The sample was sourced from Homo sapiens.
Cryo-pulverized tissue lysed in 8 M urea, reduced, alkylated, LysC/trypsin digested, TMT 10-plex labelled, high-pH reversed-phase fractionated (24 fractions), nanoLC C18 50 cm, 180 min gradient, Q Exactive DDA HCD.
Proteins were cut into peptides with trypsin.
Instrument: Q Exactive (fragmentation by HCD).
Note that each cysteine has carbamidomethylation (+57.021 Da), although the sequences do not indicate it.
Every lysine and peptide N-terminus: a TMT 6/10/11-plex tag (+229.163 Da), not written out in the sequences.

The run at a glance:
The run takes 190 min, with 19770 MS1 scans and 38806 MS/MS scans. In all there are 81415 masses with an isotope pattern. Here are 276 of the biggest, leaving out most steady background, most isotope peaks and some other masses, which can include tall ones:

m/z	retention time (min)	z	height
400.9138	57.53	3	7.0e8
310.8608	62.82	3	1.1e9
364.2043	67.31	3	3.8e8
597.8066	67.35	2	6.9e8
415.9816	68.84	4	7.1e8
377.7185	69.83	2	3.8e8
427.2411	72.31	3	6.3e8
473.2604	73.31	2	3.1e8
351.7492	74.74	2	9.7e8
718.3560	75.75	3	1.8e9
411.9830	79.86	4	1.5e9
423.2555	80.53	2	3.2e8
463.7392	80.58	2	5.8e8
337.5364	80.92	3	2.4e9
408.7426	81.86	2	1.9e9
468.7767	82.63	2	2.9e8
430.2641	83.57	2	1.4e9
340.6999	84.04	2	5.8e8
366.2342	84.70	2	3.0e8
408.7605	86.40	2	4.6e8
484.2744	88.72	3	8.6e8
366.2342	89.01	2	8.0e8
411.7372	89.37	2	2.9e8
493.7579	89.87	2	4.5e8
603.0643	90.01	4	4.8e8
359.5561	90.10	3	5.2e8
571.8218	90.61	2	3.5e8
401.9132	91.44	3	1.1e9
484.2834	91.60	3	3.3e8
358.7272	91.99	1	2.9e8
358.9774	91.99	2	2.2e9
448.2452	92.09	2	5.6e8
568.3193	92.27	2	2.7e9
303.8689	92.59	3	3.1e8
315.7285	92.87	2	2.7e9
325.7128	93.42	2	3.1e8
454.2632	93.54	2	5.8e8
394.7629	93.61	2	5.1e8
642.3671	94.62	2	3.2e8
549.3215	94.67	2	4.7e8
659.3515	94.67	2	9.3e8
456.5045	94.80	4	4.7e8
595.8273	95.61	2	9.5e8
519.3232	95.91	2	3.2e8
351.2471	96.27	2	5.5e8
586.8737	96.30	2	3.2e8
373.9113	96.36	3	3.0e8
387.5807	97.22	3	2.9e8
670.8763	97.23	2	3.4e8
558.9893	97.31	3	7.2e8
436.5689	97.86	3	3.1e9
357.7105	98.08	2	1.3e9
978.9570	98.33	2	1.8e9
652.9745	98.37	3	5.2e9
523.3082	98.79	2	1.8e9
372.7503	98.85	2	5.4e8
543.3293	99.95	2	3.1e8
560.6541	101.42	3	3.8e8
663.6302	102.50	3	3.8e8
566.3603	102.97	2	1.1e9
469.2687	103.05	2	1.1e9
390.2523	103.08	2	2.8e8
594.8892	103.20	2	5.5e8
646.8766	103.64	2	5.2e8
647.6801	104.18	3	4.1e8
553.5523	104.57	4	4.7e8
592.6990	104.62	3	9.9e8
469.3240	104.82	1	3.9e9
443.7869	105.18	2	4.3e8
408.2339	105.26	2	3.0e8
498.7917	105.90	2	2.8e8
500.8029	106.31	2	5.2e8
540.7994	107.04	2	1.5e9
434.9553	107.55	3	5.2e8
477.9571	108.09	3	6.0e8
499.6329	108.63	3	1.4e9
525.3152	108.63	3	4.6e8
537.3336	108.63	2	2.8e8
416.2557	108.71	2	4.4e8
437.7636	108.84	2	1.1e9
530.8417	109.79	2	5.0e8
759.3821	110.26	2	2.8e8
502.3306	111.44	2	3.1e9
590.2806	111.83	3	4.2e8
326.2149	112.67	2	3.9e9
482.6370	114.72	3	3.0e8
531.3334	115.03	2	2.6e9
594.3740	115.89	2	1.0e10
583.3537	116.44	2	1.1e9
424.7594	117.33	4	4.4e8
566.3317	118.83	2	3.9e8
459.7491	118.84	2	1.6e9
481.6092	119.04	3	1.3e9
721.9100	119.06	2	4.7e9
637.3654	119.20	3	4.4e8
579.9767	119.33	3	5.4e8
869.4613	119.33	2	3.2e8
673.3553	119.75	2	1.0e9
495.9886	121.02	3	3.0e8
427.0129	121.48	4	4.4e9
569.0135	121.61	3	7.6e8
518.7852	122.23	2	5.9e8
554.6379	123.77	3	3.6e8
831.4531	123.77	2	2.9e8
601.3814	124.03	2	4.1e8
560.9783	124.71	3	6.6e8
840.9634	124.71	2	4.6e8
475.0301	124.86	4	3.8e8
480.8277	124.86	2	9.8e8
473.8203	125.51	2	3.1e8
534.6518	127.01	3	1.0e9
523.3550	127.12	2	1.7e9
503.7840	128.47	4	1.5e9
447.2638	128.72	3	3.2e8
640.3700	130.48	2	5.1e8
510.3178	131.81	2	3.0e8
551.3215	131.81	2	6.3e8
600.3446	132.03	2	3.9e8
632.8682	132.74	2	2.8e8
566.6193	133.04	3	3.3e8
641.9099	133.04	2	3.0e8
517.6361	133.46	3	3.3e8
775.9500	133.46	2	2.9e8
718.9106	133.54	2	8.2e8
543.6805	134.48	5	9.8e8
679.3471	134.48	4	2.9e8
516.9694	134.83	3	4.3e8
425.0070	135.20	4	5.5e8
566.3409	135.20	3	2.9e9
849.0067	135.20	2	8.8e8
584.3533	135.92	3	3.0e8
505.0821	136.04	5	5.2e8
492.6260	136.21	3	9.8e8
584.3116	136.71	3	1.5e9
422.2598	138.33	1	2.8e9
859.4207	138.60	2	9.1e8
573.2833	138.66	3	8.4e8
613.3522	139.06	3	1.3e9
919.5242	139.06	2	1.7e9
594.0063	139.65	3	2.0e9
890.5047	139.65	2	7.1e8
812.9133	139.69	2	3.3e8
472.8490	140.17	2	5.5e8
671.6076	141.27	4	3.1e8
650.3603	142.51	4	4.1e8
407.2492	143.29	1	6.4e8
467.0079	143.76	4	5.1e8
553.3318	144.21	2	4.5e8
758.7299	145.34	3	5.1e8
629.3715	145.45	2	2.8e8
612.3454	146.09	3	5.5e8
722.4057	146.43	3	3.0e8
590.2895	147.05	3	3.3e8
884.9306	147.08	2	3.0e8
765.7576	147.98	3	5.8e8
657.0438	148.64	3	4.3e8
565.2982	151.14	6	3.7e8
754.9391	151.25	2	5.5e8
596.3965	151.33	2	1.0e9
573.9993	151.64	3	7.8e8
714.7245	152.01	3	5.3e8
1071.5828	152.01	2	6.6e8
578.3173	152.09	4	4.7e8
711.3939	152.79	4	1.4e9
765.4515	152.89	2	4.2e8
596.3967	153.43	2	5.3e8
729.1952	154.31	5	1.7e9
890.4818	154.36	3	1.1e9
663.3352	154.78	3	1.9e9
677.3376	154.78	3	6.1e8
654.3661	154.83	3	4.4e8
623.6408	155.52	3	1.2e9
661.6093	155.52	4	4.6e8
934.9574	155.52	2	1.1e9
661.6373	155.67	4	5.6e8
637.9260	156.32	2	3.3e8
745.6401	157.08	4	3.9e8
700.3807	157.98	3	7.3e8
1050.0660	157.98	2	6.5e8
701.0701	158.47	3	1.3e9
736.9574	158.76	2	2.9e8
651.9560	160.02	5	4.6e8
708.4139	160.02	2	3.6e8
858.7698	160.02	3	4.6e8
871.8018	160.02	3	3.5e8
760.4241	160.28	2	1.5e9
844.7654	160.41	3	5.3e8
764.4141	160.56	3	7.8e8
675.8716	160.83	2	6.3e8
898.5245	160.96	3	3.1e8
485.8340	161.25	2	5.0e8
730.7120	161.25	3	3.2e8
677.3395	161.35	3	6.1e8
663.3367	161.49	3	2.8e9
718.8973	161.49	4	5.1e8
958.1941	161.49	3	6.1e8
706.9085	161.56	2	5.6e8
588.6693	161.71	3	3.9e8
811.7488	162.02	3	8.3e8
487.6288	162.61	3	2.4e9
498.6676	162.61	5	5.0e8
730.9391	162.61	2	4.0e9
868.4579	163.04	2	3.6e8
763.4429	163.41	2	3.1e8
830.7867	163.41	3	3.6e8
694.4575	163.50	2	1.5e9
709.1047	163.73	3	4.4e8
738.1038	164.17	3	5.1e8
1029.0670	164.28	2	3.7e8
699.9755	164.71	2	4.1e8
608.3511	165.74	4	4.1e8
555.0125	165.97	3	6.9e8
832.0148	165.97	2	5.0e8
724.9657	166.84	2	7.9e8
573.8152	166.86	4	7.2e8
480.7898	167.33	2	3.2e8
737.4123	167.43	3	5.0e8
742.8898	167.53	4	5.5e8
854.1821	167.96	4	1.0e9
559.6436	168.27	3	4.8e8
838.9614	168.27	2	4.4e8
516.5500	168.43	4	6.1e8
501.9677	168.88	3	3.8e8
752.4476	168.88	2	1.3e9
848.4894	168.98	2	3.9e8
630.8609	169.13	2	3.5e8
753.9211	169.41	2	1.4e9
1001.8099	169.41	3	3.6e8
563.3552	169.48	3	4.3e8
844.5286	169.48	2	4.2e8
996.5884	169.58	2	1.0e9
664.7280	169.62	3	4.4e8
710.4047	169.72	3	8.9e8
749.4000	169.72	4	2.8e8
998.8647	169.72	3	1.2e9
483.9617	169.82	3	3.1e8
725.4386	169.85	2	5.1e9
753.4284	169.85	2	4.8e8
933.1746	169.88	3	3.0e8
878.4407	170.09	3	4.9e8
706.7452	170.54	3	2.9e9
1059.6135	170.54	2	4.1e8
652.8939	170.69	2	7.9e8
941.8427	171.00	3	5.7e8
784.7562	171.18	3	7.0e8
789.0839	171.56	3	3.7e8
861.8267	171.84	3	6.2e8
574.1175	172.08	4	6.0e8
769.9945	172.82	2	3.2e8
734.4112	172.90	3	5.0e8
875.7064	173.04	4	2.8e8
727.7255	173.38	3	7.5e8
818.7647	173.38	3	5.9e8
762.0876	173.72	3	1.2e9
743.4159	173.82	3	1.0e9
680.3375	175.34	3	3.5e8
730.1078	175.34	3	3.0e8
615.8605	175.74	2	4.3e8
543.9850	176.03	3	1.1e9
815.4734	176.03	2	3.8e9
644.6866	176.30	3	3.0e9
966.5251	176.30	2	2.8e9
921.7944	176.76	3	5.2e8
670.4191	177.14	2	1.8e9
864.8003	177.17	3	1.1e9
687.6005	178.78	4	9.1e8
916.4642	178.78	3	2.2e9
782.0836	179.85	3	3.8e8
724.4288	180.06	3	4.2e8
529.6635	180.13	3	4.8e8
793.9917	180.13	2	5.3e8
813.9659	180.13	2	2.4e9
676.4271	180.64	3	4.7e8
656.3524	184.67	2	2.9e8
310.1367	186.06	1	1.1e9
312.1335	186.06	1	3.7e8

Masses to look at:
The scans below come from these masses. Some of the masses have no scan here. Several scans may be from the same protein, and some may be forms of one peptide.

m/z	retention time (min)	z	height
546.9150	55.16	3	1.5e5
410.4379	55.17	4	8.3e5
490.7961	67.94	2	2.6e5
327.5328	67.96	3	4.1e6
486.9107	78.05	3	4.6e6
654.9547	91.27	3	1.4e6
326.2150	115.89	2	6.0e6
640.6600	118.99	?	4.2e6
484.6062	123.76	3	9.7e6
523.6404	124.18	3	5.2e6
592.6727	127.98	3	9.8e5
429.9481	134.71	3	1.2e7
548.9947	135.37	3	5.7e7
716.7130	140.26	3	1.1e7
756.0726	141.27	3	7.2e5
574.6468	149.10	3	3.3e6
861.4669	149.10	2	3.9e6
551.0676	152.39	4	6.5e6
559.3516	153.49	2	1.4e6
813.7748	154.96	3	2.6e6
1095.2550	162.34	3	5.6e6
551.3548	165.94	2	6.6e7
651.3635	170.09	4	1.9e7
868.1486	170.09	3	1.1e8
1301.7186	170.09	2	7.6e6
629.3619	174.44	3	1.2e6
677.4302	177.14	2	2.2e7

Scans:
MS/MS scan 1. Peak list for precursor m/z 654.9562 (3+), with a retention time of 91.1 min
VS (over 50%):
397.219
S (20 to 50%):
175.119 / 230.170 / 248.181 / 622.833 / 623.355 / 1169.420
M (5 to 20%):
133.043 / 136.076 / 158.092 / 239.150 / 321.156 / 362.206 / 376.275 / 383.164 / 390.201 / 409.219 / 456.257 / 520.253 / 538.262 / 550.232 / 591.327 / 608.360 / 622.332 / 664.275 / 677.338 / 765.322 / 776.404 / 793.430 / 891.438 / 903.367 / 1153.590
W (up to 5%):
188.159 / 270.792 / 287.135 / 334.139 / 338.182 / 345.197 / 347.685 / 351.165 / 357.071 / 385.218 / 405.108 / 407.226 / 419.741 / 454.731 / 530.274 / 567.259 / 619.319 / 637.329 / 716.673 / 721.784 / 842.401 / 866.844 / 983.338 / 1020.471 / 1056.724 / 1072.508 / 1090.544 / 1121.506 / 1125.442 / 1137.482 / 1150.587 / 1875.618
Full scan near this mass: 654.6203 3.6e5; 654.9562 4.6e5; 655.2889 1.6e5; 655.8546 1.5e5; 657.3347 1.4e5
Identified fragments:
- 175.119: y1 +R
- 338.182: y2 +Y
- 409.219: y3 +A
- 538.262: y4 +E
- 347.685: y5++ +R
- 793.430: y6 +V
- 397.219: y6++
- 454.731: y7++ +D
- 390.201: b1 +C
- 550.232: b2 +C
- 664.275: b3 +N
- 765.322: b4 +T
- 1169.420: b7 +CED
- 158.092: y1-NH3
- 321.156: y2-NH3
- 520.253: y4-H2O
- 677.338: y5-NH3
- 776.404: y6-NH3
- 891.438: y7-NH3
- 1020.471: y8-NH3
- 362.206: a1
- 385.218: internal VRE
- 405.108: internal CED
- 456.257: internal VREA
- 133.043: immonium C(cam)
- 136.076: immonium Y
- 230.170: intact tag
Plausible peptides:
1. CCNTCEDVREAYR via the M+1 peak (prob. 99%)

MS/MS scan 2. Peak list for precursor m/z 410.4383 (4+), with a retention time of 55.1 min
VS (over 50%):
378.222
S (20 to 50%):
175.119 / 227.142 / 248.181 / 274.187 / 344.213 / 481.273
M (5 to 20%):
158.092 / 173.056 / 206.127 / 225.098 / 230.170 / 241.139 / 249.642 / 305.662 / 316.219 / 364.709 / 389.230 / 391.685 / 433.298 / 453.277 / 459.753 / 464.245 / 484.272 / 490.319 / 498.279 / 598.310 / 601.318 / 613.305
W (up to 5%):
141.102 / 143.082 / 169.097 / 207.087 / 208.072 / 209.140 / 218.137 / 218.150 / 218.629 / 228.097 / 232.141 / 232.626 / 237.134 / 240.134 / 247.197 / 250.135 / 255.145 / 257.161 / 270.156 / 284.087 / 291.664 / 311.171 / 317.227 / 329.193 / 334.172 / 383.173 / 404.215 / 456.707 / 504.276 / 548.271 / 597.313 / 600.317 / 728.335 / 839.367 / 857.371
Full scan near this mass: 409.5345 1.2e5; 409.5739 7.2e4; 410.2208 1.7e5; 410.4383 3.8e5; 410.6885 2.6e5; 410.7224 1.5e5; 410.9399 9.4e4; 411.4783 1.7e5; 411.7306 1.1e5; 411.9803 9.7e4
Identified fragments:
- 175.119: y1 +R
- 274.187: y2 +V
- 206.127: y3++ +H
- 498.279: y4 +S
- 249.642: y4++
- 613.305: y5 +D
- 728.335: y6 +D
- 857.371: y7 +E
- 344.213: b1 +N
- 481.273: b2 +H
- 241.139: b2++
- 305.662: b3++ +E
- 334.172: b4++ +G
- 391.685: b5++ +D
- 158.092: y1-NH3
- 257.161: y2-NH3
- 839.367: y7-H2O
- 464.245: b2-NH3
- 232.626: b2-NH3++
- 383.173: b5-NH3++
- 316.219: a1
- 453.277: a2
- 173.056: internal GD
- 207.087: internal SH-H2O
- 209.140: internal HV-CO
- 225.098: internal SH
- 237.134: internal HV
- 230.170: intact tag
Plausible peptides:
1. NHEGDEDDSHVR (prob. 99%)

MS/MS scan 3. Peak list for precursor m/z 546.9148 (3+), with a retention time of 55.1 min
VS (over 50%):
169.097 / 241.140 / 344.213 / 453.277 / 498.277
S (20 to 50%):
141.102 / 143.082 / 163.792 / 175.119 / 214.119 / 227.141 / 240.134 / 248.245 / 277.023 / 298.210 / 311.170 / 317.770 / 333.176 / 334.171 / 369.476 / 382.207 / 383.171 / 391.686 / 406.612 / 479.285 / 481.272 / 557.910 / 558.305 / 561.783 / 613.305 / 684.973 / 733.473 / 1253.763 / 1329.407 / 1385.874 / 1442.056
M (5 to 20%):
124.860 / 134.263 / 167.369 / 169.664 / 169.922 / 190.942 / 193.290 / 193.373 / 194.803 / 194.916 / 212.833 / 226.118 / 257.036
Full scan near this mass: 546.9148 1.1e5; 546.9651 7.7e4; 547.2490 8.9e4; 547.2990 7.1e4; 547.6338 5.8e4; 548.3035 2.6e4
The same neutral mass as scan 2, in a different charge state and at about the same time. Shared peaks include scan 2's b1, b2, b2++, b4++, b5++, y1, y4 and y5.
Identified fragments:
- 175.119: y1 +R
- 498.277: y4 +SHV
- 613.305: y5 +D
- 344.213: b1 +N
- 481.272: b2 +H
- 241.140: b2++
- 334.171: b4++ +EG
- 391.686: b5++ +D
- 383.171: b5-NH3++
- 453.277: a2
Plausible peptides:
1. NHEGDEDDSHVR (prob. 99%)

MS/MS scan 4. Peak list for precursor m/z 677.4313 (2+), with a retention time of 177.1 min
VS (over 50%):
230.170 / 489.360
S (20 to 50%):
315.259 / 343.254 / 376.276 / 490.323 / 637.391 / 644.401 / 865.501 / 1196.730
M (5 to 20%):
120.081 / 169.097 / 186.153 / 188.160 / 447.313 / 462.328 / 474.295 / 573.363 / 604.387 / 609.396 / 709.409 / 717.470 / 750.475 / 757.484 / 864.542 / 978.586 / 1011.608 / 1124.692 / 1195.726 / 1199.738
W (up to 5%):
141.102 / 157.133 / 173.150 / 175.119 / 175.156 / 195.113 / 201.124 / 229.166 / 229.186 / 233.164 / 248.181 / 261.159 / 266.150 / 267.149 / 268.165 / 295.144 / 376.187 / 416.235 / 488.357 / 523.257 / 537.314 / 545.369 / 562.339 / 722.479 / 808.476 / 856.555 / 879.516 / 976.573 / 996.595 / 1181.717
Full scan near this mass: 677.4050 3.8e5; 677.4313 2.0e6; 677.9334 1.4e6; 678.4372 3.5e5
Identified fragments:
- 376.276: y1 +K
- 489.360: y2 +L
- 604.387: y3 +D
- 717.470: y4 +L
- 864.542: y5 +F
- 1011.608: y6 +F
- 343.254: b1 +L
- 490.323: b2 +F
- 637.391: b3 +F
- 750.475: b4 +L
- 865.501: b5 +D
- 978.586: b6 +L
- 315.259: a1
- 462.328: a2
- 609.396: a3
- 722.479: a4
- 233.164: internal FL-CO
- 261.159: internal FL
- 267.149: internal FF-CO
- 295.144: internal FF
- 376.187: internal FLD
- 523.257: internal FFLD
- 120.081: immonium F
- 230.170: intact tag
Plausible peptides:
1. LFFLDLK (prob. 99%)

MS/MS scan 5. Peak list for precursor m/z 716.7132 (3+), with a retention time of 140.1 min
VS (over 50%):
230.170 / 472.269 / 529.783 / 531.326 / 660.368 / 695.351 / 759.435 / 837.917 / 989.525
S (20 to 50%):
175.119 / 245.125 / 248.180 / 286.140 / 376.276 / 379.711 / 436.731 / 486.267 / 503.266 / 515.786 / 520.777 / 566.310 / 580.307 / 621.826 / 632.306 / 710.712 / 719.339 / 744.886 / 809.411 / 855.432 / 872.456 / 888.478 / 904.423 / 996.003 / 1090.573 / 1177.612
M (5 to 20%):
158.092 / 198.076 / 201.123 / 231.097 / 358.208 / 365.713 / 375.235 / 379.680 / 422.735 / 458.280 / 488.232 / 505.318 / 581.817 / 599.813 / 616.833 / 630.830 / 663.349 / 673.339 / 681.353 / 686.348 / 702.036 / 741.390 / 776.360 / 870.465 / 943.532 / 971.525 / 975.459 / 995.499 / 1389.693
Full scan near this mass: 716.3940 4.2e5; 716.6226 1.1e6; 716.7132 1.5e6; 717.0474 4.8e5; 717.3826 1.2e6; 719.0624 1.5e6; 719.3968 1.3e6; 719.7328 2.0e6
Identified fragments:
- 175.119: y1 +R
- 375.235: y3 +LS
- 531.326: y5 +GV
- 660.368: y6 +E
- 759.435: y7 +V
- 888.478: y8 +E
- 989.525: y9 +T
- 1090.573: y10 +T
- 1177.612: y11 +S
- 379.711: b4++
- 872.456: b5 +N
- 436.731: b5++
- 971.525: b6 +V
- 486.267: b6++
- 529.783: b7++ +S
- 580.307: b8++ +T
- 630.830: b9++ +T
- 1389.693: b10 +E
- 695.351: b10++
- 744.886: b11++ +V
- 809.411: b12++ +E
- 837.917: b13++ +G
- 158.092: y1-NH3
- 245.125: y2-NH3
- 358.208: y3-NH3
- 870.465: y8-H2O
- 741.390: b4-NH3
- 855.432: b5-NH3
- 520.777: b7-H2O++
- 621.826: b9-H2O++
- 686.348: b10-H2O++
- 943.532: a6
- 710.712: precursor-H2O+++
- 201.123: internal LS
- 231.097: internal TE
- 286.140: internal VEG
- 230.170: intact tag
Plausible peptides:
1. WRGENVSTTEVEGVLSR (prob. 99%)

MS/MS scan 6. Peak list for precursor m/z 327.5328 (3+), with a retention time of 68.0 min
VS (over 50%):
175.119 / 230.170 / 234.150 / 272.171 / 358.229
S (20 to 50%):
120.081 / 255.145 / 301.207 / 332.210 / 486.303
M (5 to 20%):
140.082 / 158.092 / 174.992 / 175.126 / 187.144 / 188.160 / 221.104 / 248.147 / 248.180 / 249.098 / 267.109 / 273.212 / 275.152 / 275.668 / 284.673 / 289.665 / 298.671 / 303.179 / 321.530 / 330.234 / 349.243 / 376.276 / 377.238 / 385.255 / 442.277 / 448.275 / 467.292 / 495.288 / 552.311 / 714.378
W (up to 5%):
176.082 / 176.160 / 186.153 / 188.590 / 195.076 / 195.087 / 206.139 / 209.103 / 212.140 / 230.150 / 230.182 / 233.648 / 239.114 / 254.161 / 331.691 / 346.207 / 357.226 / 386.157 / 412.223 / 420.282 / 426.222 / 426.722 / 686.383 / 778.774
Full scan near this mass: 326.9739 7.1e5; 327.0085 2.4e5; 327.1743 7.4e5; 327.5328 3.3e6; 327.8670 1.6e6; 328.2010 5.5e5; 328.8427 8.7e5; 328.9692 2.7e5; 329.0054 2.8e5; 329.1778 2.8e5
Identified fragments:
- 175.119: y1 +R
- 272.171: y2 +P
- 385.255: y3 +I
- 486.303: y4 +T
- 301.207: b1 +A
- 358.229: b2 +G
- 495.288: b3 +H
- 248.147: b3++
- 298.671: b4++ +T
- 158.092: y1-NH3
- 254.161: y2-H2O
- 255.145: y2-NH3
- 303.179: y5-H2O++
- 331.691: y6-H2O++
- 289.665: b4-H2O++
- 346.207: b5-H2O++
- 273.212: a1
- 330.234: a2
- 467.292: a3
- 321.530: precursor-H2O+++
- 195.087: internal GH
- 221.104: internal HT-H2O
- 239.114: internal HT
- 230.170: intact tag
Plausible peptides:
1. AGHTIPR (prob. 90%)
2. AGHTLPR (prob. 5%)
Leucine and isoleucine cannot be told apart here.

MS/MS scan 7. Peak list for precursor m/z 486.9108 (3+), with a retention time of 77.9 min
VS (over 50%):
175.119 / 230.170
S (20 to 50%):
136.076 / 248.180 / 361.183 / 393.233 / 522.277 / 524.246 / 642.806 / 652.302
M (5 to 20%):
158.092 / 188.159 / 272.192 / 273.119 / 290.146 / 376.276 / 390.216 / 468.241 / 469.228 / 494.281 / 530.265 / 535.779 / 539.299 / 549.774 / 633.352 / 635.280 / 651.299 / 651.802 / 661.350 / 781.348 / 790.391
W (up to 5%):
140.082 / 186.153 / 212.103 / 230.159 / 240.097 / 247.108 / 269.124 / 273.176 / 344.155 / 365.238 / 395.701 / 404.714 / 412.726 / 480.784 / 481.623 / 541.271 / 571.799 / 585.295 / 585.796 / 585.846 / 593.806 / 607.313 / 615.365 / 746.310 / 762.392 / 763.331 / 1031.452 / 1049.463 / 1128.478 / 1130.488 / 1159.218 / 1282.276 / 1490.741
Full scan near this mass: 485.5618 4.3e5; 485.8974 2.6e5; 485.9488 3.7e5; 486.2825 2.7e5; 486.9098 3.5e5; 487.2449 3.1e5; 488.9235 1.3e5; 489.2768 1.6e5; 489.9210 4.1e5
Identified fragments:
- 175.119: y1 +R
- 290.146: y2 +D
- 361.183: y3 +A
- 524.246: y4 +Y
- 652.302: y5 +Q
- 781.348: y6 +E
- 469.228: y7++ +R
- 393.233: b1 +Y
- 522.277: b2 +E
- 468.241: b5++ +REQ
- 549.774: b6++ +Y
- 585.295: b7++ +A
- 642.806: b8++ +D
- 158.092: y1-NH3
- 273.119: y2-NH3
- 344.155: y3-NH3
- 635.280: y5-NH3
- 763.331: y6-H2O
- 1049.463: y8-NH3
- 661.350: b3-NH3
- 790.391: b4-NH3
- 395.701: b4-NH3++
- 365.238: a1
- 494.281: a2
- 136.076: immonium Y
- 230.170: intact tag
- 585.796: b7++ iso1
Plausible peptides:
1. YEREQYADR (prob. 99%)

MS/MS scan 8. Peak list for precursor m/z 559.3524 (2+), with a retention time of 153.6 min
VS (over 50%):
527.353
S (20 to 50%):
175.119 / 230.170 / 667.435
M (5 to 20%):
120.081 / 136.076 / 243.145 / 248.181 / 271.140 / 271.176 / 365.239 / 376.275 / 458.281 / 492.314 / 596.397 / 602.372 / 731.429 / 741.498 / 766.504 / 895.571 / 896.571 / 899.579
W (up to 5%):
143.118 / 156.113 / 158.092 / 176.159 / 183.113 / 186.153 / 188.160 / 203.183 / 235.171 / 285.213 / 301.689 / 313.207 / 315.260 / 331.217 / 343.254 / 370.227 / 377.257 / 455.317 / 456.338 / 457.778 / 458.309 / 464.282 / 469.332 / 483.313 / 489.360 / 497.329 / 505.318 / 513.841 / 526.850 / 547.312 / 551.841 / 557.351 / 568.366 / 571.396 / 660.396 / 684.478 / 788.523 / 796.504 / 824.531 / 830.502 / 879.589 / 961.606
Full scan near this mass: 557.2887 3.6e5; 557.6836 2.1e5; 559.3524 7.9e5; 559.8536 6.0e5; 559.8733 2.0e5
Identified fragments:
- 175.119: y1 +R
- 458.309: y4 +AVL
- 571.396: y5 +L
- 684.478: y6 +L
- 741.498: y7 +G
- 547.312: b3 +M(+15.99)GL
- 660.396: b4 +L
- 731.429: b5 +A
- 830.502: b6 +V
- 158.092: y1-NH3
- 271.176: y2-NH3
- 370.227: b2-CH4SO
- 483.313: b3-CH4SO
- 596.397: b4-CH4SO
- 667.435: b5-CH4SO
- 766.504: b6-CH4SO
- 879.589: b7-CH4SO
- 527.353: precursor-CH4SO++
- 230.170: intact tag
Plausible peptides:
1. M(+15.99)GLLAVLR (prob. 90%)

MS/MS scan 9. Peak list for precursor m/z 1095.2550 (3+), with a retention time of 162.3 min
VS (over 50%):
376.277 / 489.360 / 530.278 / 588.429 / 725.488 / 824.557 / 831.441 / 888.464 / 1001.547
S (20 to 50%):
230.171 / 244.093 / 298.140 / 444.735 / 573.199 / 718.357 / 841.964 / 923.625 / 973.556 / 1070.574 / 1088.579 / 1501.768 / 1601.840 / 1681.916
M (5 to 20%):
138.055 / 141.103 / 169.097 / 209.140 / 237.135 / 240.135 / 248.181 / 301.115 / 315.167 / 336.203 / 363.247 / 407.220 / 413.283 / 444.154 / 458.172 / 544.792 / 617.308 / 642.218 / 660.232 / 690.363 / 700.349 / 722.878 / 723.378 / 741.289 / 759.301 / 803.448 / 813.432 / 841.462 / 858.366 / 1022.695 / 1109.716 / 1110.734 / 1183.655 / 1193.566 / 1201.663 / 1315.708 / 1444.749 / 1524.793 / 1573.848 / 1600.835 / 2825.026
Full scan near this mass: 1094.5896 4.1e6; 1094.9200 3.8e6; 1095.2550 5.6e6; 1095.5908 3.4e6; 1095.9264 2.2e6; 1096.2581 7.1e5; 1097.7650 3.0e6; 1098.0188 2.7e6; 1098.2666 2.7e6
Identified fragments:
- 376.277: y1 +K
- 489.360: y2 +L
- 588.429: y3 +V
- 725.488: y4 +H
- 363.247: y4++
- 824.557: y5 +V
- 923.625: y6 +V
- 1022.695: y7 +V
- 1109.716: y8 +S
- 1681.916: y13
- 841.462: y13++
- 530.278: b3 +GQD
- 617.308: b4 +S
- 718.357: b5 +T
- 831.441: b6 +L
- 888.464: b7 +G
- 1001.547: b8 +L
- 1088.579: b9 +S
- 1201.663: b10 +L
- 1315.708: b11 +N
- 1444.749: b12 +E
- 1501.768: b13 +G
- 1600.835: b14 +V
- 700.349: b5-H2O
- 813.432: b6-H2O
- 1070.574: b9-H2O
- 1183.655: b10-H2O
- 690.363: a5
- 803.448: a6
- 973.556: a8
- 141.103: internal PA-CO
- 169.097: internal PA
- 209.140: internal VH-CO
- 237.135: internal VH
- 244.093: internal QD
- 298.140: internal PAE
- 301.115: internal NEG
- 315.167: internal SLN
- 336.203: internal VVH
- 458.172: internal PAEC
- 573.199: internal PAECD
- 660.232: internal PAECDS
- 230.171: intact tag
- 841.964: y13++ iso1
- 1601.840: b14 iso1
Plausible peptides:
1. GQDSTLGLSLNEGVPAECDSVVVHVLK via the M+2 peak (prob. 99%)

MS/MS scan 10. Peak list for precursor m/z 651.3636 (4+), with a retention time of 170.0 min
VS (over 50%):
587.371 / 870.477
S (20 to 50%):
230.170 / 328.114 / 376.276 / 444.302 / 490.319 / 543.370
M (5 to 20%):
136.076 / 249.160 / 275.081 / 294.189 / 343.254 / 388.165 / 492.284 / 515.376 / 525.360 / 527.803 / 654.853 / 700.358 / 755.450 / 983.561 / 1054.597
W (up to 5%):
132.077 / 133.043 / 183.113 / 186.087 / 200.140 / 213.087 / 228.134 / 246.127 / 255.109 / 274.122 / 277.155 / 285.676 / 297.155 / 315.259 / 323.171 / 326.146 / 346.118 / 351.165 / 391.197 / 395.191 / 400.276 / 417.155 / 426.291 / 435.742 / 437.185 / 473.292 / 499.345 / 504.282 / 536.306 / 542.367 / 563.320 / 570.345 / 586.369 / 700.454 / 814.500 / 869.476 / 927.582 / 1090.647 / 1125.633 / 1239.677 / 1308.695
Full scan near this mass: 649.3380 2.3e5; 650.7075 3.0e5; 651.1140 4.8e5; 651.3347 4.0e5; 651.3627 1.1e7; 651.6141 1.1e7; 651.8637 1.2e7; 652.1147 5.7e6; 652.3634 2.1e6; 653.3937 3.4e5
Identified fragments:
- 376.276: y1 +K
- 490.319: y2 +N
- 587.371: y3 +P
- 294.189: y3++
- 700.454: y4 +I
- 814.500: y5 +N
- 927.582: y6 +L
- 1090.647: y7 +Y
- 343.254: b1 +L
- 444.302: b2 +T
- 543.370: b3 +V
- 755.450: b5 +PD
- 870.477: b6 +D
- 983.561: b7 +I
- 1054.597: b8 +A
- 1125.633: b9 +A
- 1239.677: b10 +N
- 473.292: y2-NH3
- 570.345: y3-NH3
- 285.676: y3-NH3++
- 426.291: b2-H2O
- 525.360: b3-H2O
- 315.259: a1
- 515.376: a3
- 186.087: internal AN
- 200.140: internal LN-CO
- 213.087: internal PD
- 228.134: internal LN
- 246.127: internal CI-CO
- 249.160: internal IY-CO
- 274.122: internal CI
- 275.081: internal NC
- 277.155: internal IY
- 328.114: internal PDD
- 346.118: internal ANC
- 388.165: internal NCI
- 391.197: internal YLN
- 417.155: internal AANC
- 437.185: internal CIY
- 504.282: internal IYLN
- 133.043: immonium C(cam)
- 136.076: immonium Y
- 230.170: intact tag
Plausible peptides:
1. LTVPDDIAANCIYLNIPNK (prob. 99%)

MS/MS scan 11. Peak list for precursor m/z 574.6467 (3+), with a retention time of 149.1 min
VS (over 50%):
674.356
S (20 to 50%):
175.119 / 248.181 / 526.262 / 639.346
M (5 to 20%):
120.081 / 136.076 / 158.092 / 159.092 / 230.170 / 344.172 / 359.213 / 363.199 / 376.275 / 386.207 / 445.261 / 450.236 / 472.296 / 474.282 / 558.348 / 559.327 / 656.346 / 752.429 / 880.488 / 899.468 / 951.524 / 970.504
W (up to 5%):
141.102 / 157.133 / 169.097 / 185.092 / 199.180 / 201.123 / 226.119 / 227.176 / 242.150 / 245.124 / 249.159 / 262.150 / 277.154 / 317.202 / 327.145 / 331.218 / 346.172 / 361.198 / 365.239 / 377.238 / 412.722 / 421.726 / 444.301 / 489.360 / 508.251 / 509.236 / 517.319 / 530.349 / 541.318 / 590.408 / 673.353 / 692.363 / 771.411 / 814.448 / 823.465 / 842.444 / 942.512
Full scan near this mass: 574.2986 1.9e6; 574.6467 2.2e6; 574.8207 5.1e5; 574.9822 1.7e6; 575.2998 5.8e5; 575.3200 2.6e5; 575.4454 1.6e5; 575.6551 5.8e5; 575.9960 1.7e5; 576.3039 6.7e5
Identified fragments:
- 175.119: y1 +R
- 262.150: y2 +S
- 363.199: y3 +T
- 526.262: y4 +Y
- 639.346: y5 +I
- 752.429: y6 +I
- 823.465: y7 +A
- 880.488: y8 +G
- 951.524: y9 +A
- 359.213: b1 +E
- 472.296: b2 +L
- 559.327: b3 +S
- 674.356: b4 +D
- 771.411: b5 +P
- 842.444: b6 +A
- 899.468: b7 +G
- 970.504: b8 +A
- 158.092: y1-NH3
- 245.124: y2-NH3
- 346.172: y3-NH3
- 508.251: y4-H2O
- 509.236: y4-NH3
- 673.353: y13-H2O++
- 541.318: b3-H2O
- 656.346: b4-H2O
- 331.218: a1
- 444.301: a2
- 814.448: a6
- 942.512: a8
- 141.102: internal PA-CO
- 169.097: internal PA
- 199.180: internal II-CO
- 201.123: internal LS
- 226.119: internal PAG
- 227.176: internal II
- 242.150: internal GAI
- 249.159: internal IY-CO
- 277.154: internal IY
- 136.076: immonium Y
- 230.170: intact tag
Plausible peptides:
1. ELSDPAGAIIYTSR (prob. 99%)

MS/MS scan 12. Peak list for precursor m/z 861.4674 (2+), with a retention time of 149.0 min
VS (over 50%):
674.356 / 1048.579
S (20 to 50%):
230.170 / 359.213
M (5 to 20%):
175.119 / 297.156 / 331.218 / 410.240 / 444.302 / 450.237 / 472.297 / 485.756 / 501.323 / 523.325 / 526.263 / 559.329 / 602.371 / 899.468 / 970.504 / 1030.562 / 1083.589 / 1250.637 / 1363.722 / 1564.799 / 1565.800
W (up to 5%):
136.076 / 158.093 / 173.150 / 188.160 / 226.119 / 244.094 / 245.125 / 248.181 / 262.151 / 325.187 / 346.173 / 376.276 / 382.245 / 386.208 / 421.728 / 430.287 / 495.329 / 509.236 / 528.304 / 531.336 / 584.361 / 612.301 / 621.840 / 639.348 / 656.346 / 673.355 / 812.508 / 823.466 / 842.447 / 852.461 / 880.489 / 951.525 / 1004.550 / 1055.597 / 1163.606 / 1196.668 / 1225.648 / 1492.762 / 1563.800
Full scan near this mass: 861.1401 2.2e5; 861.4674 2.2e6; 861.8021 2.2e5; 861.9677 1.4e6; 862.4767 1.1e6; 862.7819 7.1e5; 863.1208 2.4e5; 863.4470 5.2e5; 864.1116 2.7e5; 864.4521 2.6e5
The same neutral mass as scan 11, at another charge and at about the same time. The peaks in common include that scan's b8, y1, y2, y4, y5, y7, y8 and y9.
Identified fragments:
- 175.119: y1 +R
- 262.151: y2 +S
- 526.263: y4 +YT
- 639.348: y5 +I
- 823.466: y7 +AI
- 880.489: y8 +G
- 951.525: y9 +A
- 1048.579: y10 +P
- 1163.606: y11 +D
- 1250.637: y12 +S
- 1363.722: y13 +L
- 359.213: b1 +E
- 472.297: b2 +L
- 559.329: b3 +S
- 674.356: b4 +D
- 842.447: b6 +PA
- 899.468: b7 +G
- 970.504: b8 +A
- 1083.589: b9 +I
- 1196.668: b10 +I
- 158.093: y1-NH3
- 245.125: y2-NH3
- 346.173: y3-NH3
- 509.236: y4-NH3
- 1030.562: y10-H2O
- 673.355: y13-H2O++
- 656.346: b4-H2O
- 331.218: a1
- 444.302: a2
- 531.336: a3
- 1055.597: a9
- 852.461: precursor-H2O++
- 226.119: internal PAG
- 297.156: internal PAGA
- 410.240: internal PAGAI
- 523.325: internal PAGAII
- 136.076: immonium Y
- 230.170: intact tag
Plausible peptides:
1. ELSDPAGAIIYTSR (prob. 99%)

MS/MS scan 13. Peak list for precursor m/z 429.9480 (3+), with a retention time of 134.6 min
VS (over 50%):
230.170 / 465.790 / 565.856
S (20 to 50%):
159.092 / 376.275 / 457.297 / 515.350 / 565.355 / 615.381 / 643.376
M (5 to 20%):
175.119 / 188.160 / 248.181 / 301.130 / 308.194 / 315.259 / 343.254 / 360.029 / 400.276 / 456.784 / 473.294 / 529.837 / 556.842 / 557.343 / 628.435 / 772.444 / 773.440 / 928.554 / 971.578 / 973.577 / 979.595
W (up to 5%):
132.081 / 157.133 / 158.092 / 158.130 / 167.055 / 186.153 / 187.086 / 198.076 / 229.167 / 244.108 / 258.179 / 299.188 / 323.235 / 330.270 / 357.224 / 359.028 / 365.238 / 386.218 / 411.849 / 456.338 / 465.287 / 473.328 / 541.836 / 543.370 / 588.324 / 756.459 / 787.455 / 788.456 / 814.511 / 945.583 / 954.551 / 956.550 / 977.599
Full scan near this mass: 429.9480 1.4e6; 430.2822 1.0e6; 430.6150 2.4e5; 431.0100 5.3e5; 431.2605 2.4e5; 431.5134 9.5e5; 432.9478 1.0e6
Identified fragments:
- 376.275: y1 +K
- 323.235: y3++ +LR
- 945.583: y6 +GGW
- 473.294: y6++
- 343.254: b1 +I
- 400.276: b2 +G
- 457.297: b3 +G
- 643.376: b4 +W
- 756.459: b5 +L
- 456.784: b6++ +R
- 515.350: y2-NH3
- 258.179: y2-NH3++
- 628.435: y3-NH3
- 814.511: y4-NH3
- 928.554: y6-NH3
- 315.259: a1
- 615.381: a4
- 301.130: internal GGW
- 159.092: immonium W
- 230.170: intact tag
Plausible peptides:
1. IGGWLRK (prob. 50%)
2. LGGWLRK (prob. 50%)
Leucine and isoleucine cannot be told apart here.

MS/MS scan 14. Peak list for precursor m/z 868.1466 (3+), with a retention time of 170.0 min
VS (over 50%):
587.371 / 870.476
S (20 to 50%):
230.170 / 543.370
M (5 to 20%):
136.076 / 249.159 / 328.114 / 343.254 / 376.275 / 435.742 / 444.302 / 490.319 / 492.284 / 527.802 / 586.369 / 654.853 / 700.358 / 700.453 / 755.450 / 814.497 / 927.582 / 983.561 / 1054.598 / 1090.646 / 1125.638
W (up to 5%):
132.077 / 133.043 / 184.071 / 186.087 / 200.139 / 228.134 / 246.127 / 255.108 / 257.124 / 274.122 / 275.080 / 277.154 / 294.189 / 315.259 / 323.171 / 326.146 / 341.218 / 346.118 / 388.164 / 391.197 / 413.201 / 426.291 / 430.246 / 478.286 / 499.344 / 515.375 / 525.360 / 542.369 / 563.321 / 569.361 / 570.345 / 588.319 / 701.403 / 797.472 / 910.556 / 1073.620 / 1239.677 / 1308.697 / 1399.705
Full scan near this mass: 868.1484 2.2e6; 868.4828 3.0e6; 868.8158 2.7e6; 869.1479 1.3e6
The same neutral mass as scan 10, in a different charge state and at about the same time. Recurring here: scan 10's y1, y2, y3, y3++, y4, y5, y6 and y7.
Identified fragments:
- 376.275: y1 +K
- 490.319: y2 +N
- 587.371: y3 +P
- 294.189: y3++
- 700.453: y4 +I
- 814.497: y5 +N
- 927.582: y6 +L
- 1090.646: y7 +Y
- 343.254: b1 +L
- 444.302: b2 +T
- 543.370: b3 +V
- 755.450: b5 +PD
- 870.476: b6 +D
- 983.561: b7 +I
- 1054.598: b8 +A
- 1125.638: b9 +A
- 1239.677: b10 +N
- 1399.705: b11 +C
- 569.361: y3-H2O
- 570.345: y3-NH3
- 797.472: y5-NH3
- 910.556: y6-NH3
- 1073.620: y7-NH3
- 426.291: b2-H2O
- 525.360: b3-H2O
- 315.259: a1
- 515.375: a3
- 186.087: internal AN
- 200.139: internal LN-CO
- 228.134: internal LN
- 246.127: internal CI-CO
- 249.159: internal IY-CO
- 257.124: internal AAN
- 274.122: internal CI
- 275.080: internal NC
- 277.154: internal IY
- 328.114: internal PDD
- 341.218: internal LNI
- 346.118: internal ANC
- 388.164: internal NCI
- 391.197: internal YLN
- 413.201: internal TVPD
- 133.043: immonium C(cam)
- 136.076: immonium Y
- 230.170: intact tag
Plausible peptides:
1. LTVPDDIAANCIYLNIPNK (prob. 99%)

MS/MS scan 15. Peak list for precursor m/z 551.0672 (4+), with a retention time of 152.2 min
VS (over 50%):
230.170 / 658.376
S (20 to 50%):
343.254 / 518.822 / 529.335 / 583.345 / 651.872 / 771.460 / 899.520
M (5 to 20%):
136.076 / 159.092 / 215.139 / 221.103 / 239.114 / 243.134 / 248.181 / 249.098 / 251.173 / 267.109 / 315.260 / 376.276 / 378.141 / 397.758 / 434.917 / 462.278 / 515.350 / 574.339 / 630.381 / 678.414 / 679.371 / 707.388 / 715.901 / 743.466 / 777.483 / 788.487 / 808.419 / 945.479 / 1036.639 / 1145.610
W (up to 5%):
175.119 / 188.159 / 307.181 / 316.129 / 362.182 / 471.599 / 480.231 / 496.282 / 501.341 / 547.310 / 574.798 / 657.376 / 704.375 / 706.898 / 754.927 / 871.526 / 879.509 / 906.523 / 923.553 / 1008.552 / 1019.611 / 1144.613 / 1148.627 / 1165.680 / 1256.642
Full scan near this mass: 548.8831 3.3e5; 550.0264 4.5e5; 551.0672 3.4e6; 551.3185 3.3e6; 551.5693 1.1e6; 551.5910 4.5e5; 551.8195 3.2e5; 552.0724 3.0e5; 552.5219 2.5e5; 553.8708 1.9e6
Identified fragments:
- 376.276: y1 +K
- 397.758: y4++ +VYR
- 923.553: y5 +E
- 462.278: y5++
- 1036.639: y6 +I
- 518.822: y6++
- 1165.680: y7 +E
- 583.345: y7++
- 651.872: y8++ +H
- 434.917: y8+++
- 715.901: y9++ +Q
- 343.254: b1 +L
- 529.335: b2 +W
- 658.376: b3 +E
- 771.460: b4 +L
- 899.520: b5 +Q
- 704.375: b9++
- 515.350: y2-NH3
- 678.414: y3-NH3
- 777.483: y4-NH3
- 906.523: y5-NH3
- 1019.611: y6-NH3
- 574.339: y7-H2O++
- 706.898: y9-H2O++
- 707.388: y9-NH3++
- 574.798: b7-NH3++
- 315.260: a1
- 501.341: a2
- 630.381: a3
- 743.466: a4
- 871.526: a5
- 215.139: internal EL-CO
- 239.114: internal HE-CO
- 243.134: internal EL
- 249.098: internal HE-H2O
- 267.109: internal HE
- 316.129: internal WE
- 136.076: immonium Y
- 159.092: immonium W
- 230.170: intact tag
Plausible peptides:
1. LWELQHEIEVYRK (prob. 99%)

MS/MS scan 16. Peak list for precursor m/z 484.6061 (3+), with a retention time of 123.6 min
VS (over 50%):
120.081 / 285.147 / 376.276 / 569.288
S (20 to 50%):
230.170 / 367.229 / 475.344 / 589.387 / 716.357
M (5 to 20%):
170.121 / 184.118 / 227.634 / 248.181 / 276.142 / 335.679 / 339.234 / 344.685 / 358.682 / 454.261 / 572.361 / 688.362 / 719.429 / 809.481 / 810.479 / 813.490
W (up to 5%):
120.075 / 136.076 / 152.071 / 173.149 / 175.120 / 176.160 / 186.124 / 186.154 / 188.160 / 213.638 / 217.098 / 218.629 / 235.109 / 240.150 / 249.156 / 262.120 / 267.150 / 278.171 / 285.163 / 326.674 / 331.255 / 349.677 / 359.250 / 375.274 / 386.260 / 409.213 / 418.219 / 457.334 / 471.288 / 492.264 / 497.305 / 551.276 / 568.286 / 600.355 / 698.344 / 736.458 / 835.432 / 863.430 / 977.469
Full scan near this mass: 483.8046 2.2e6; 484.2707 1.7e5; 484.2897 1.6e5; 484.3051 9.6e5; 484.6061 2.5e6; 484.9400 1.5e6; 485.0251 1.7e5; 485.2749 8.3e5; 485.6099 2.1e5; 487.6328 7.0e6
Identified fragments:
- 376.276: y1 +K
- 475.344: y2 +V
- 589.387: y3 +N
- 736.458: y4 +F
- 367.229: b1 +H
- 184.118: b1++
- 454.261: b2 +S
- 227.634: b2++
- 569.288: b3 +D
- 285.147: b3++
- 716.357: b4 +F
- 358.682: b4++
- 863.430: b5 +F
- 977.469: b6 +N
- 359.250: y1-NH3
- 457.334: y2-H2O
- 572.361: y3-NH3
- 719.429: y4-NH3
- 218.629: b2-H2O++
- 551.276: b3-H2O
- 276.142: b3-H2O++
- 698.344: b4-H2O
- 349.677: b4-H2O++
- 339.234: a1
- 688.362: a4
- 835.432: a5
- 262.120: internal FN
- 120.081: immonium F
- 230.170: intact tag
Plausible peptides:
1. HSDFFNVK (prob. 99%)

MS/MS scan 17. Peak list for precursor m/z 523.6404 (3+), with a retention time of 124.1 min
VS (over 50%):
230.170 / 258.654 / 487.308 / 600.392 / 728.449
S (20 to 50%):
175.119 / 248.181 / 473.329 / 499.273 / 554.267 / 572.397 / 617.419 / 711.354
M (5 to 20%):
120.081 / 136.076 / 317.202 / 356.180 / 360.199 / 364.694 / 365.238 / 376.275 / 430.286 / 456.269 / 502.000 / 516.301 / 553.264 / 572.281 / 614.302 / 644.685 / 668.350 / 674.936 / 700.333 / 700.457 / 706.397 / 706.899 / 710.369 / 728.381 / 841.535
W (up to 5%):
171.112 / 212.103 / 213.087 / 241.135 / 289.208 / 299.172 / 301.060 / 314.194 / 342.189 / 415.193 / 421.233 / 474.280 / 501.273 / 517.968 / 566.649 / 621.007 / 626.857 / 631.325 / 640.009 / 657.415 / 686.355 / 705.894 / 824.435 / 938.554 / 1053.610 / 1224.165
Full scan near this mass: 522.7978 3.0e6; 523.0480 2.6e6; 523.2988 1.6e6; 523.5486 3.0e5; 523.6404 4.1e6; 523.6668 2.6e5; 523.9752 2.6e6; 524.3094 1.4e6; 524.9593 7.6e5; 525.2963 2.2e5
Identified fragments:
- 175.119: y1 +R
- 516.301: y4 +GQR
- 258.654: y4++
- 631.325: y5 +D
- 728.381: y6 +P
- 364.694: y6++
- 421.233: y7++ +L
- 626.857: y11++
- 317.202: b1 +S
- 430.286: b2 +L
- 487.308: b3 +G
- 600.392: b4 +L
- 728.449: b5 +Q
- 841.535: b6 +L
- 1053.610: b8 +PD
- 314.194: y2-NH3
- 499.273: y4-NH3
- 614.302: y5-NH3
- 710.369: y6-H2O
- 711.354: y6-NH3
- 356.180: y6-NH3++
- 824.435: y7-NH3
- 289.208: a1
- 572.397: a4
- 700.457: a5
- 517.968: precursor-NH3+++
- 171.112: internal LG
- 213.087: internal PD
- 299.172: internal GLQ
- 342.189: internal GQR
- 554.267: internal PDGQR
- 230.170: intact tag
Plausible peptides:
1. SLGLQLPDGQRR (prob. 99%)

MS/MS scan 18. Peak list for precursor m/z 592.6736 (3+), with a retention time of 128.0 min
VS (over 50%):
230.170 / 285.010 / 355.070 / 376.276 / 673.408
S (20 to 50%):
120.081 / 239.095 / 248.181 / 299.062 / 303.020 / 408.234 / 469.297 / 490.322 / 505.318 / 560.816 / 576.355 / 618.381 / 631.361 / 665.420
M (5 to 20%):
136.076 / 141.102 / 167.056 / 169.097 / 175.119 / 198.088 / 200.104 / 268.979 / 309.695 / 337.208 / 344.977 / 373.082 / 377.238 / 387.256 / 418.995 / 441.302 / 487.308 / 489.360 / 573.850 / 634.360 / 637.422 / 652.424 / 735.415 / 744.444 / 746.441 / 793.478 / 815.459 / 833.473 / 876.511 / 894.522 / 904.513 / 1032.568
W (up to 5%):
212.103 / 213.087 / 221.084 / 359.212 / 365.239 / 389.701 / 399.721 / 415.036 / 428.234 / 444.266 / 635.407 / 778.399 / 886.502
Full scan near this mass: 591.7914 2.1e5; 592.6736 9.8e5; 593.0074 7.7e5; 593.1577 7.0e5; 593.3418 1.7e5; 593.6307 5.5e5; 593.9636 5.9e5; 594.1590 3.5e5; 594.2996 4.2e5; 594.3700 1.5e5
Identified fragments:
- 376.276: y1 +K
- 505.318: y2 +E
- 576.355: y3 +A
- 673.408: y4 +P
- 337.208: y4++
- 744.444: y5 +A
- 377.238: b1 +F
- 490.322: b2 +L
- 618.381: b3 +Q
- 746.441: b4 +Q
- 833.473: b5 +S
- 904.513: b6 +A
- 1032.568: b7 +Q
- 487.308: y2-H2O
- 815.459: b5-H2O
- 886.502: b6-H2O
- 876.511: a6
- 120.081: immonium F
- 230.170: intact tag
Plausible peptides:
1. FLQQSAQAPAEK (prob. 99%)

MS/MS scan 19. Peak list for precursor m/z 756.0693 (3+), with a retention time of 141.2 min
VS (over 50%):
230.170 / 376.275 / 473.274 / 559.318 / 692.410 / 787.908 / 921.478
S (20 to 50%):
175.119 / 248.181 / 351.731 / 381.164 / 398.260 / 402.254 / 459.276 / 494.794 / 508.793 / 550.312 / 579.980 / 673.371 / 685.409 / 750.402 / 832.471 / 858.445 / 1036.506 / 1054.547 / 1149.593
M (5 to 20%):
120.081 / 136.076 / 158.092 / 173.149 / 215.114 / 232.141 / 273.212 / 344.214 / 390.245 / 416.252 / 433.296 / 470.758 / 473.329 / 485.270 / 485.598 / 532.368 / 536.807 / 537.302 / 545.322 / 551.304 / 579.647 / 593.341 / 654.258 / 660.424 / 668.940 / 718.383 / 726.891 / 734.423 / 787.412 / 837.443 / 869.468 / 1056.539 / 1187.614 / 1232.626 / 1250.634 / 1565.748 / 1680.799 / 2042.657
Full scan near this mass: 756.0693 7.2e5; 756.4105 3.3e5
Identified fragments:
- 175.119: y1 +R
- 232.141: y2 +G
- 593.341: y5 +LFT
- 692.410: y6 +V
- 921.478: y9 +GGD
- 1036.506: y10 +D
- 1149.593: y11 +L
- 1250.634: y12 +T
- 351.731: b2++ +KD
- 416.252: b3++ +E
- 473.274: b4++ +N
- 508.793: b5++ +A
- 559.318: b6++ +T
- 673.371: b8++ +LD
- 787.908: b11++ +GGD
- 837.443: b12++ +V
- 158.092: y1-NH3
- 215.114: y2-NH3
- 1232.626: y12-H2O
- 550.312: b6-H2O++
- 750.402: precursor-NH3+++
- 120.081: immonium F
- 230.170: intact tag
Plausible peptides:
1. KDENATLDGGDVLFTGR (prob. 90%)

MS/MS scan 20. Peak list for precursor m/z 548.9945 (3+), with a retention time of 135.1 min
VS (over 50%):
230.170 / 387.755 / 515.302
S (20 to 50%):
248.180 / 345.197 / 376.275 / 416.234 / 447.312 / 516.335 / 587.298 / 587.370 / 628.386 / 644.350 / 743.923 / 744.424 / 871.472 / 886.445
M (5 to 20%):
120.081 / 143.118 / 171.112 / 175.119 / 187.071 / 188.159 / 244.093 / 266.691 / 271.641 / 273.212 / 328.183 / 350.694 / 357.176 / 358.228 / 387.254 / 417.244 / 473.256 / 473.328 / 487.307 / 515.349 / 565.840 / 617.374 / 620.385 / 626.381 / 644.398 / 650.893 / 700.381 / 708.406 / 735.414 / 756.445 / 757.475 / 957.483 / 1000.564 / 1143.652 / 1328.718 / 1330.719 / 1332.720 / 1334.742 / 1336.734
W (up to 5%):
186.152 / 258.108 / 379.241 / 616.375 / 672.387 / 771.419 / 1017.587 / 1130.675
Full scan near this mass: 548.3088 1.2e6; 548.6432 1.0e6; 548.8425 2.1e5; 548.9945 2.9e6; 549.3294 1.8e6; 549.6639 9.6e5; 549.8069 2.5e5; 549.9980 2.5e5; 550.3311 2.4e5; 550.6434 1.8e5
Identified fragments:
- 376.275: y1 +K
- 266.691: y2++ +R
- 387.755: y4++ +LE
- 1017.587: y6 +QD
- 1130.675: y7 +I
- 565.840: y7++
- 650.893: y9++ +AV
- 345.197: b1 +D
- 416.234: b2 +A
- 515.302: b3 +V
- 628.386: b4 +I
- 756.445: b5 +Q
- 871.472: b6 +D
- 515.349: y2-NH3
- 644.398: y3-NH3
- 757.475: y4-NH3
- 379.241: y4-NH3++
- 1000.564: y6-NH3
- 487.307: a3
- 143.118: internal AV-CO
- 171.112: internal AV
- 244.093: internal QD
- 357.176: internal IQD
- 230.170: intact tag
Plausible peptides:
1. DAVIQDLERK (prob. 99%)

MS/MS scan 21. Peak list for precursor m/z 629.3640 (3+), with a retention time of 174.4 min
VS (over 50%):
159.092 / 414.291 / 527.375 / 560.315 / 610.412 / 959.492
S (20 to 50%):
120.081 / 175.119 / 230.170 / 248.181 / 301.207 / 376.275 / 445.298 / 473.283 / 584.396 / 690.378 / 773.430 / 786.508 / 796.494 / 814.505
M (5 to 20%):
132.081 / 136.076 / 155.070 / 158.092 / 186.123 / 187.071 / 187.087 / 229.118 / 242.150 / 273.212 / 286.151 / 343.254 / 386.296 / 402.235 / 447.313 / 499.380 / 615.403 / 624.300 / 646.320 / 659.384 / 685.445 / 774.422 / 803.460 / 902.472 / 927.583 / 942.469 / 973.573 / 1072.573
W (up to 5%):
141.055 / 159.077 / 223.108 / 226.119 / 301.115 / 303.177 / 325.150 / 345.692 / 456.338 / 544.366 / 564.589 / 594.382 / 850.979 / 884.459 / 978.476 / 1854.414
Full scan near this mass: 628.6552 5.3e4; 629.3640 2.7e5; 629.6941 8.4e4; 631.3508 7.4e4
Identified fragments:
- 175.119: y1 +R
- 303.177: y2 +Q
- 473.283: y4 +GL
- 560.315: y5 +S
- 659.384: y6 +V
- 773.430: y7 +N
- 902.472: y8 +E
- 959.492: y9 +G
- 1072.573: y10 +I
- 301.207: b1 +A
- 414.291: b2 +L
- 527.375: b3 +I
- 814.505: b5 +TW
- 927.583: b6 +I
- 158.092: y1-NH3
- 286.151: y2-NH3
- 884.459: y8-H2O
- 942.469: y9-NH3
- 610.412: b4-H2O
- 796.494: b5-H2O
- 273.212: a1
- 386.296: a2
- 499.380: a3
- 786.508: a5
- 159.077: internal GE-CO
- 187.071: internal GE
- 242.150: internal LQ
- 301.115: internal GEN
- 159.092: immonium W
- 230.170: intact tag
Plausible peptides:
1. ALITWIGENVSGLQR (prob. 99%)

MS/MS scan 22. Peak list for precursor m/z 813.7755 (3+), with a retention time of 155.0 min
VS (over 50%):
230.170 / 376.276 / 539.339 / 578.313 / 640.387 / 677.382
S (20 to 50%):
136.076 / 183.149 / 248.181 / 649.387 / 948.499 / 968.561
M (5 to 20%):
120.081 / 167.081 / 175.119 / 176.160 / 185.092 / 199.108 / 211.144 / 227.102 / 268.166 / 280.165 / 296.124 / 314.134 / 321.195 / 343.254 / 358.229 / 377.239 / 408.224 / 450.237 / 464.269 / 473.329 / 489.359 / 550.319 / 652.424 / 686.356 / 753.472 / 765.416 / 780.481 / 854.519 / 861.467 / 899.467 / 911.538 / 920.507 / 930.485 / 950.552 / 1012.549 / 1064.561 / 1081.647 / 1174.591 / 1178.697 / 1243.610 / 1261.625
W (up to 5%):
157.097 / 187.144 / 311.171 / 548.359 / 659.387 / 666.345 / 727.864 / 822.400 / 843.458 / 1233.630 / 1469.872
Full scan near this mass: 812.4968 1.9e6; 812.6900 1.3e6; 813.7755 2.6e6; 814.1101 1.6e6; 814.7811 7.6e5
Identified fragments:
- 376.276: y1 +K
- 539.339: y2 +Y
- 640.387: y3 +T
- 753.472: y4 +I
- 854.519: y5 +T
- 911.538: y6 +G
- 968.561: y7 +G
- 1081.647: y8 +I
- 1178.697: y9 +P
- 377.239: b1 +F
- 464.269: b2 +S
- 578.313: b3 +N
- 677.382: b4 +V
- 861.467: b6 +PS
- 948.499: b7 +S
- 1174.591: b9 +PE
- 1261.625: b10 +S
- 950.552: y7-H2O
- 843.458: b6-H2O
- 930.485: b7-H2O
- 1243.610: b10-H2O
- 550.319: a3
- 649.387: a4
- 920.507: a7
- 1233.630: a10
- 157.097: internal PS-CO
- 167.081: internal PS-H2O
- 183.149: internal PI-CO
- 185.092: internal PS
- 199.108: internal PE-CO
- 211.144: internal PI
- 227.102: internal PE
- 268.166: internal PIG
- 296.124: internal SPE-H2O
- 311.171: internal NVP
- 314.134: internal SPE
- 120.081: immonium F
- 136.076: immonium Y
- 230.170: intact tag
Plausible peptides:
1. FSNVPSSPESPIGGTITYK (prob. 99%)

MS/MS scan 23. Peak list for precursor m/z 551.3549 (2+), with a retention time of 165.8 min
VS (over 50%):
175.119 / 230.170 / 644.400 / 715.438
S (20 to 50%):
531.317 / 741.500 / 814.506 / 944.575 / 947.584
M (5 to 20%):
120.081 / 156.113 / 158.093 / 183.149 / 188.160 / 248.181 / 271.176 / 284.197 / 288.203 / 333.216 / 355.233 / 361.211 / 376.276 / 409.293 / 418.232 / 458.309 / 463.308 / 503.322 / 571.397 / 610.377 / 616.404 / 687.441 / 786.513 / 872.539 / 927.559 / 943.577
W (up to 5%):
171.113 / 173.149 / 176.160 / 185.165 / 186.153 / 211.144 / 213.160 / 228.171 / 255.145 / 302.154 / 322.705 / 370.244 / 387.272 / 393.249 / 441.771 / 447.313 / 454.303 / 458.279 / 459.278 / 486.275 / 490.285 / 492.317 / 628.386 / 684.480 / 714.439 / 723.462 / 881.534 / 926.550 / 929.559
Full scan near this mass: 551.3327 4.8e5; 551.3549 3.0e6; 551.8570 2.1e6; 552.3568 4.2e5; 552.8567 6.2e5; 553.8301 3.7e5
Compared with scan 8, this peptide measures about 15.99 Da lighter. Shared peaks include that scan's y1, y4, y5, y6 and y7. Moved by the same mass: that scan's b3 to 531.317, b4 to 644.400, b5 to 715.438, b6 to 814.506.
Identified fragments:
- 175.119: y1 +R
- 288.203: y2 +L
- 387.272: y3 +V
- 458.309: y4 +A
- 571.397: y5 +L
- 684.480: y6 +L
- 741.500: y7 +G
- 361.211: b1 +M
- 418.232: b2 +G
- 531.317: b3 +L
- 644.400: b4 +L
- 715.438: b5 +A
- 814.506: b6 +V
- 158.093: y1-NH3
- 271.176: y2-NH3
- 370.244: y3-NH3
- 333.216: a1
- 503.322: a3
- 616.404: a4
- 687.441: a5
- 786.513: a6
- 171.113: internal GL
- 185.165: internal VL-CO
- 213.160: internal VL
- 284.197: internal GLL
- 355.233: internal GLLA
- 230.170: intact tag
Plausible peptides:
1. MGLLAVLR (prob. 99%)

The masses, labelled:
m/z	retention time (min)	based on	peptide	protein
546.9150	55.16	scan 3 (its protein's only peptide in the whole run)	NHEGDEDDSHVR	STUB1 (rests on one peptide)
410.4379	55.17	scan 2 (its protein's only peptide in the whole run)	NHEGDEDDSHVR	STUB1 (rests on one peptide)
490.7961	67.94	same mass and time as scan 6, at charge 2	AGHTIPR	SLC27A1 (or a close relative)
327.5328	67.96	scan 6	AGHTIPR	SLC27A1 (or a close relative)
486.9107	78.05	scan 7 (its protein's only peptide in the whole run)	YEREQYADR	RBM4 (rests on one peptide)
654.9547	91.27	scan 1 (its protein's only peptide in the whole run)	CCNTCEDVREAYR via the M+1 peak	ERGIC3 (rests on one peptide)
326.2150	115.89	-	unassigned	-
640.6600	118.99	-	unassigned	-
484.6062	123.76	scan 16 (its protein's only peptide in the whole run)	HSDFFNVK	MRPS2 (rests on one peptide)
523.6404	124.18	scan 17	SLGLQLPDGQRR	PFAS
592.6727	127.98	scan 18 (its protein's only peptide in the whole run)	FLQQSAQAPAEK	PTPRH (rests on one peptide)
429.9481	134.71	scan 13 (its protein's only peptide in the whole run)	IGGWLRK (I or L uncertain)	SLIT1 (or a close relative) (rests on one peptide)
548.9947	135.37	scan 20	DAVIQDLERK	PALLD
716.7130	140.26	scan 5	WRGENVSTTEVEGVLSR	SLC27A1
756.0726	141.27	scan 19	KDENATLDGGDVLFTGR	DDAH1
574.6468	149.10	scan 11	ELSDPAGAIIYTSR	PFAS
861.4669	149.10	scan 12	ELSDPAGAIIYTSR	PFAS
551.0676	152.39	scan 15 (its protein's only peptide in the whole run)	LWELQHEIEVYRK	FAAH (rests on one peptide)
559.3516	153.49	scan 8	M(+15.99)GLLAVLR	PGM3
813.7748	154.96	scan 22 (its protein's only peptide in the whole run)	FSNVPSSPESPIGGTITYK	ADGRF5 (rests on one peptide)
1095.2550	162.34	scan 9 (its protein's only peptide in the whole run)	GQDSTLGLSLNEGVPAECDSVVVHVLK via the M+2 peak	FAAH (rests on one peptide)
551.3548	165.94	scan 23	MGLLAVLR	PGM3
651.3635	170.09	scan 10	LTVPDDIAANCIYLNIPNK	DDAH1
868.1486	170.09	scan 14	LTVPDDIAANCIYLNIPNK	DDAH1
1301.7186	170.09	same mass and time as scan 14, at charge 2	LTVPDDIAANCIYLNIPNK	DDAH1
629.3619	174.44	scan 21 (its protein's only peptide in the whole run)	ALITWIGENVSGLQR	COTL1 (rests on one peptide)
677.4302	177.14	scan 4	LFFLDLK	SLC27A1

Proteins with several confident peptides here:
- Scans 4, 5 and 6: 3 peptides of Long-chain fatty acid transport protein 1 (SLC27A1, Q6PCB7). These scans cover residues 74-80, 514-530 and 618-624 of its 646 residues. 1 of the peptides could also come from a close relative.
- Scans 9 and 15: 2 peptides of Fatty-acid amide hydrolase 1 (FAAH, O00519). These scans cover residues 149-175 and 444-456 of its 579 residues.
- Scans 10, 14 and 19: 2 peptides of N(G),N(G)-dimethylarginine dimethylaminohydrolase 1 (DDAH1, O94760). These scans cover residues 120-136 and 212-230 of its 285 residues.
- Scans 11, 12 and 17: 2 peptides of Phosphoribosylformylglycinamidine synthase (PFAS, O15067). These scans cover residues 407-418 and 528-541 of its 1338 residues.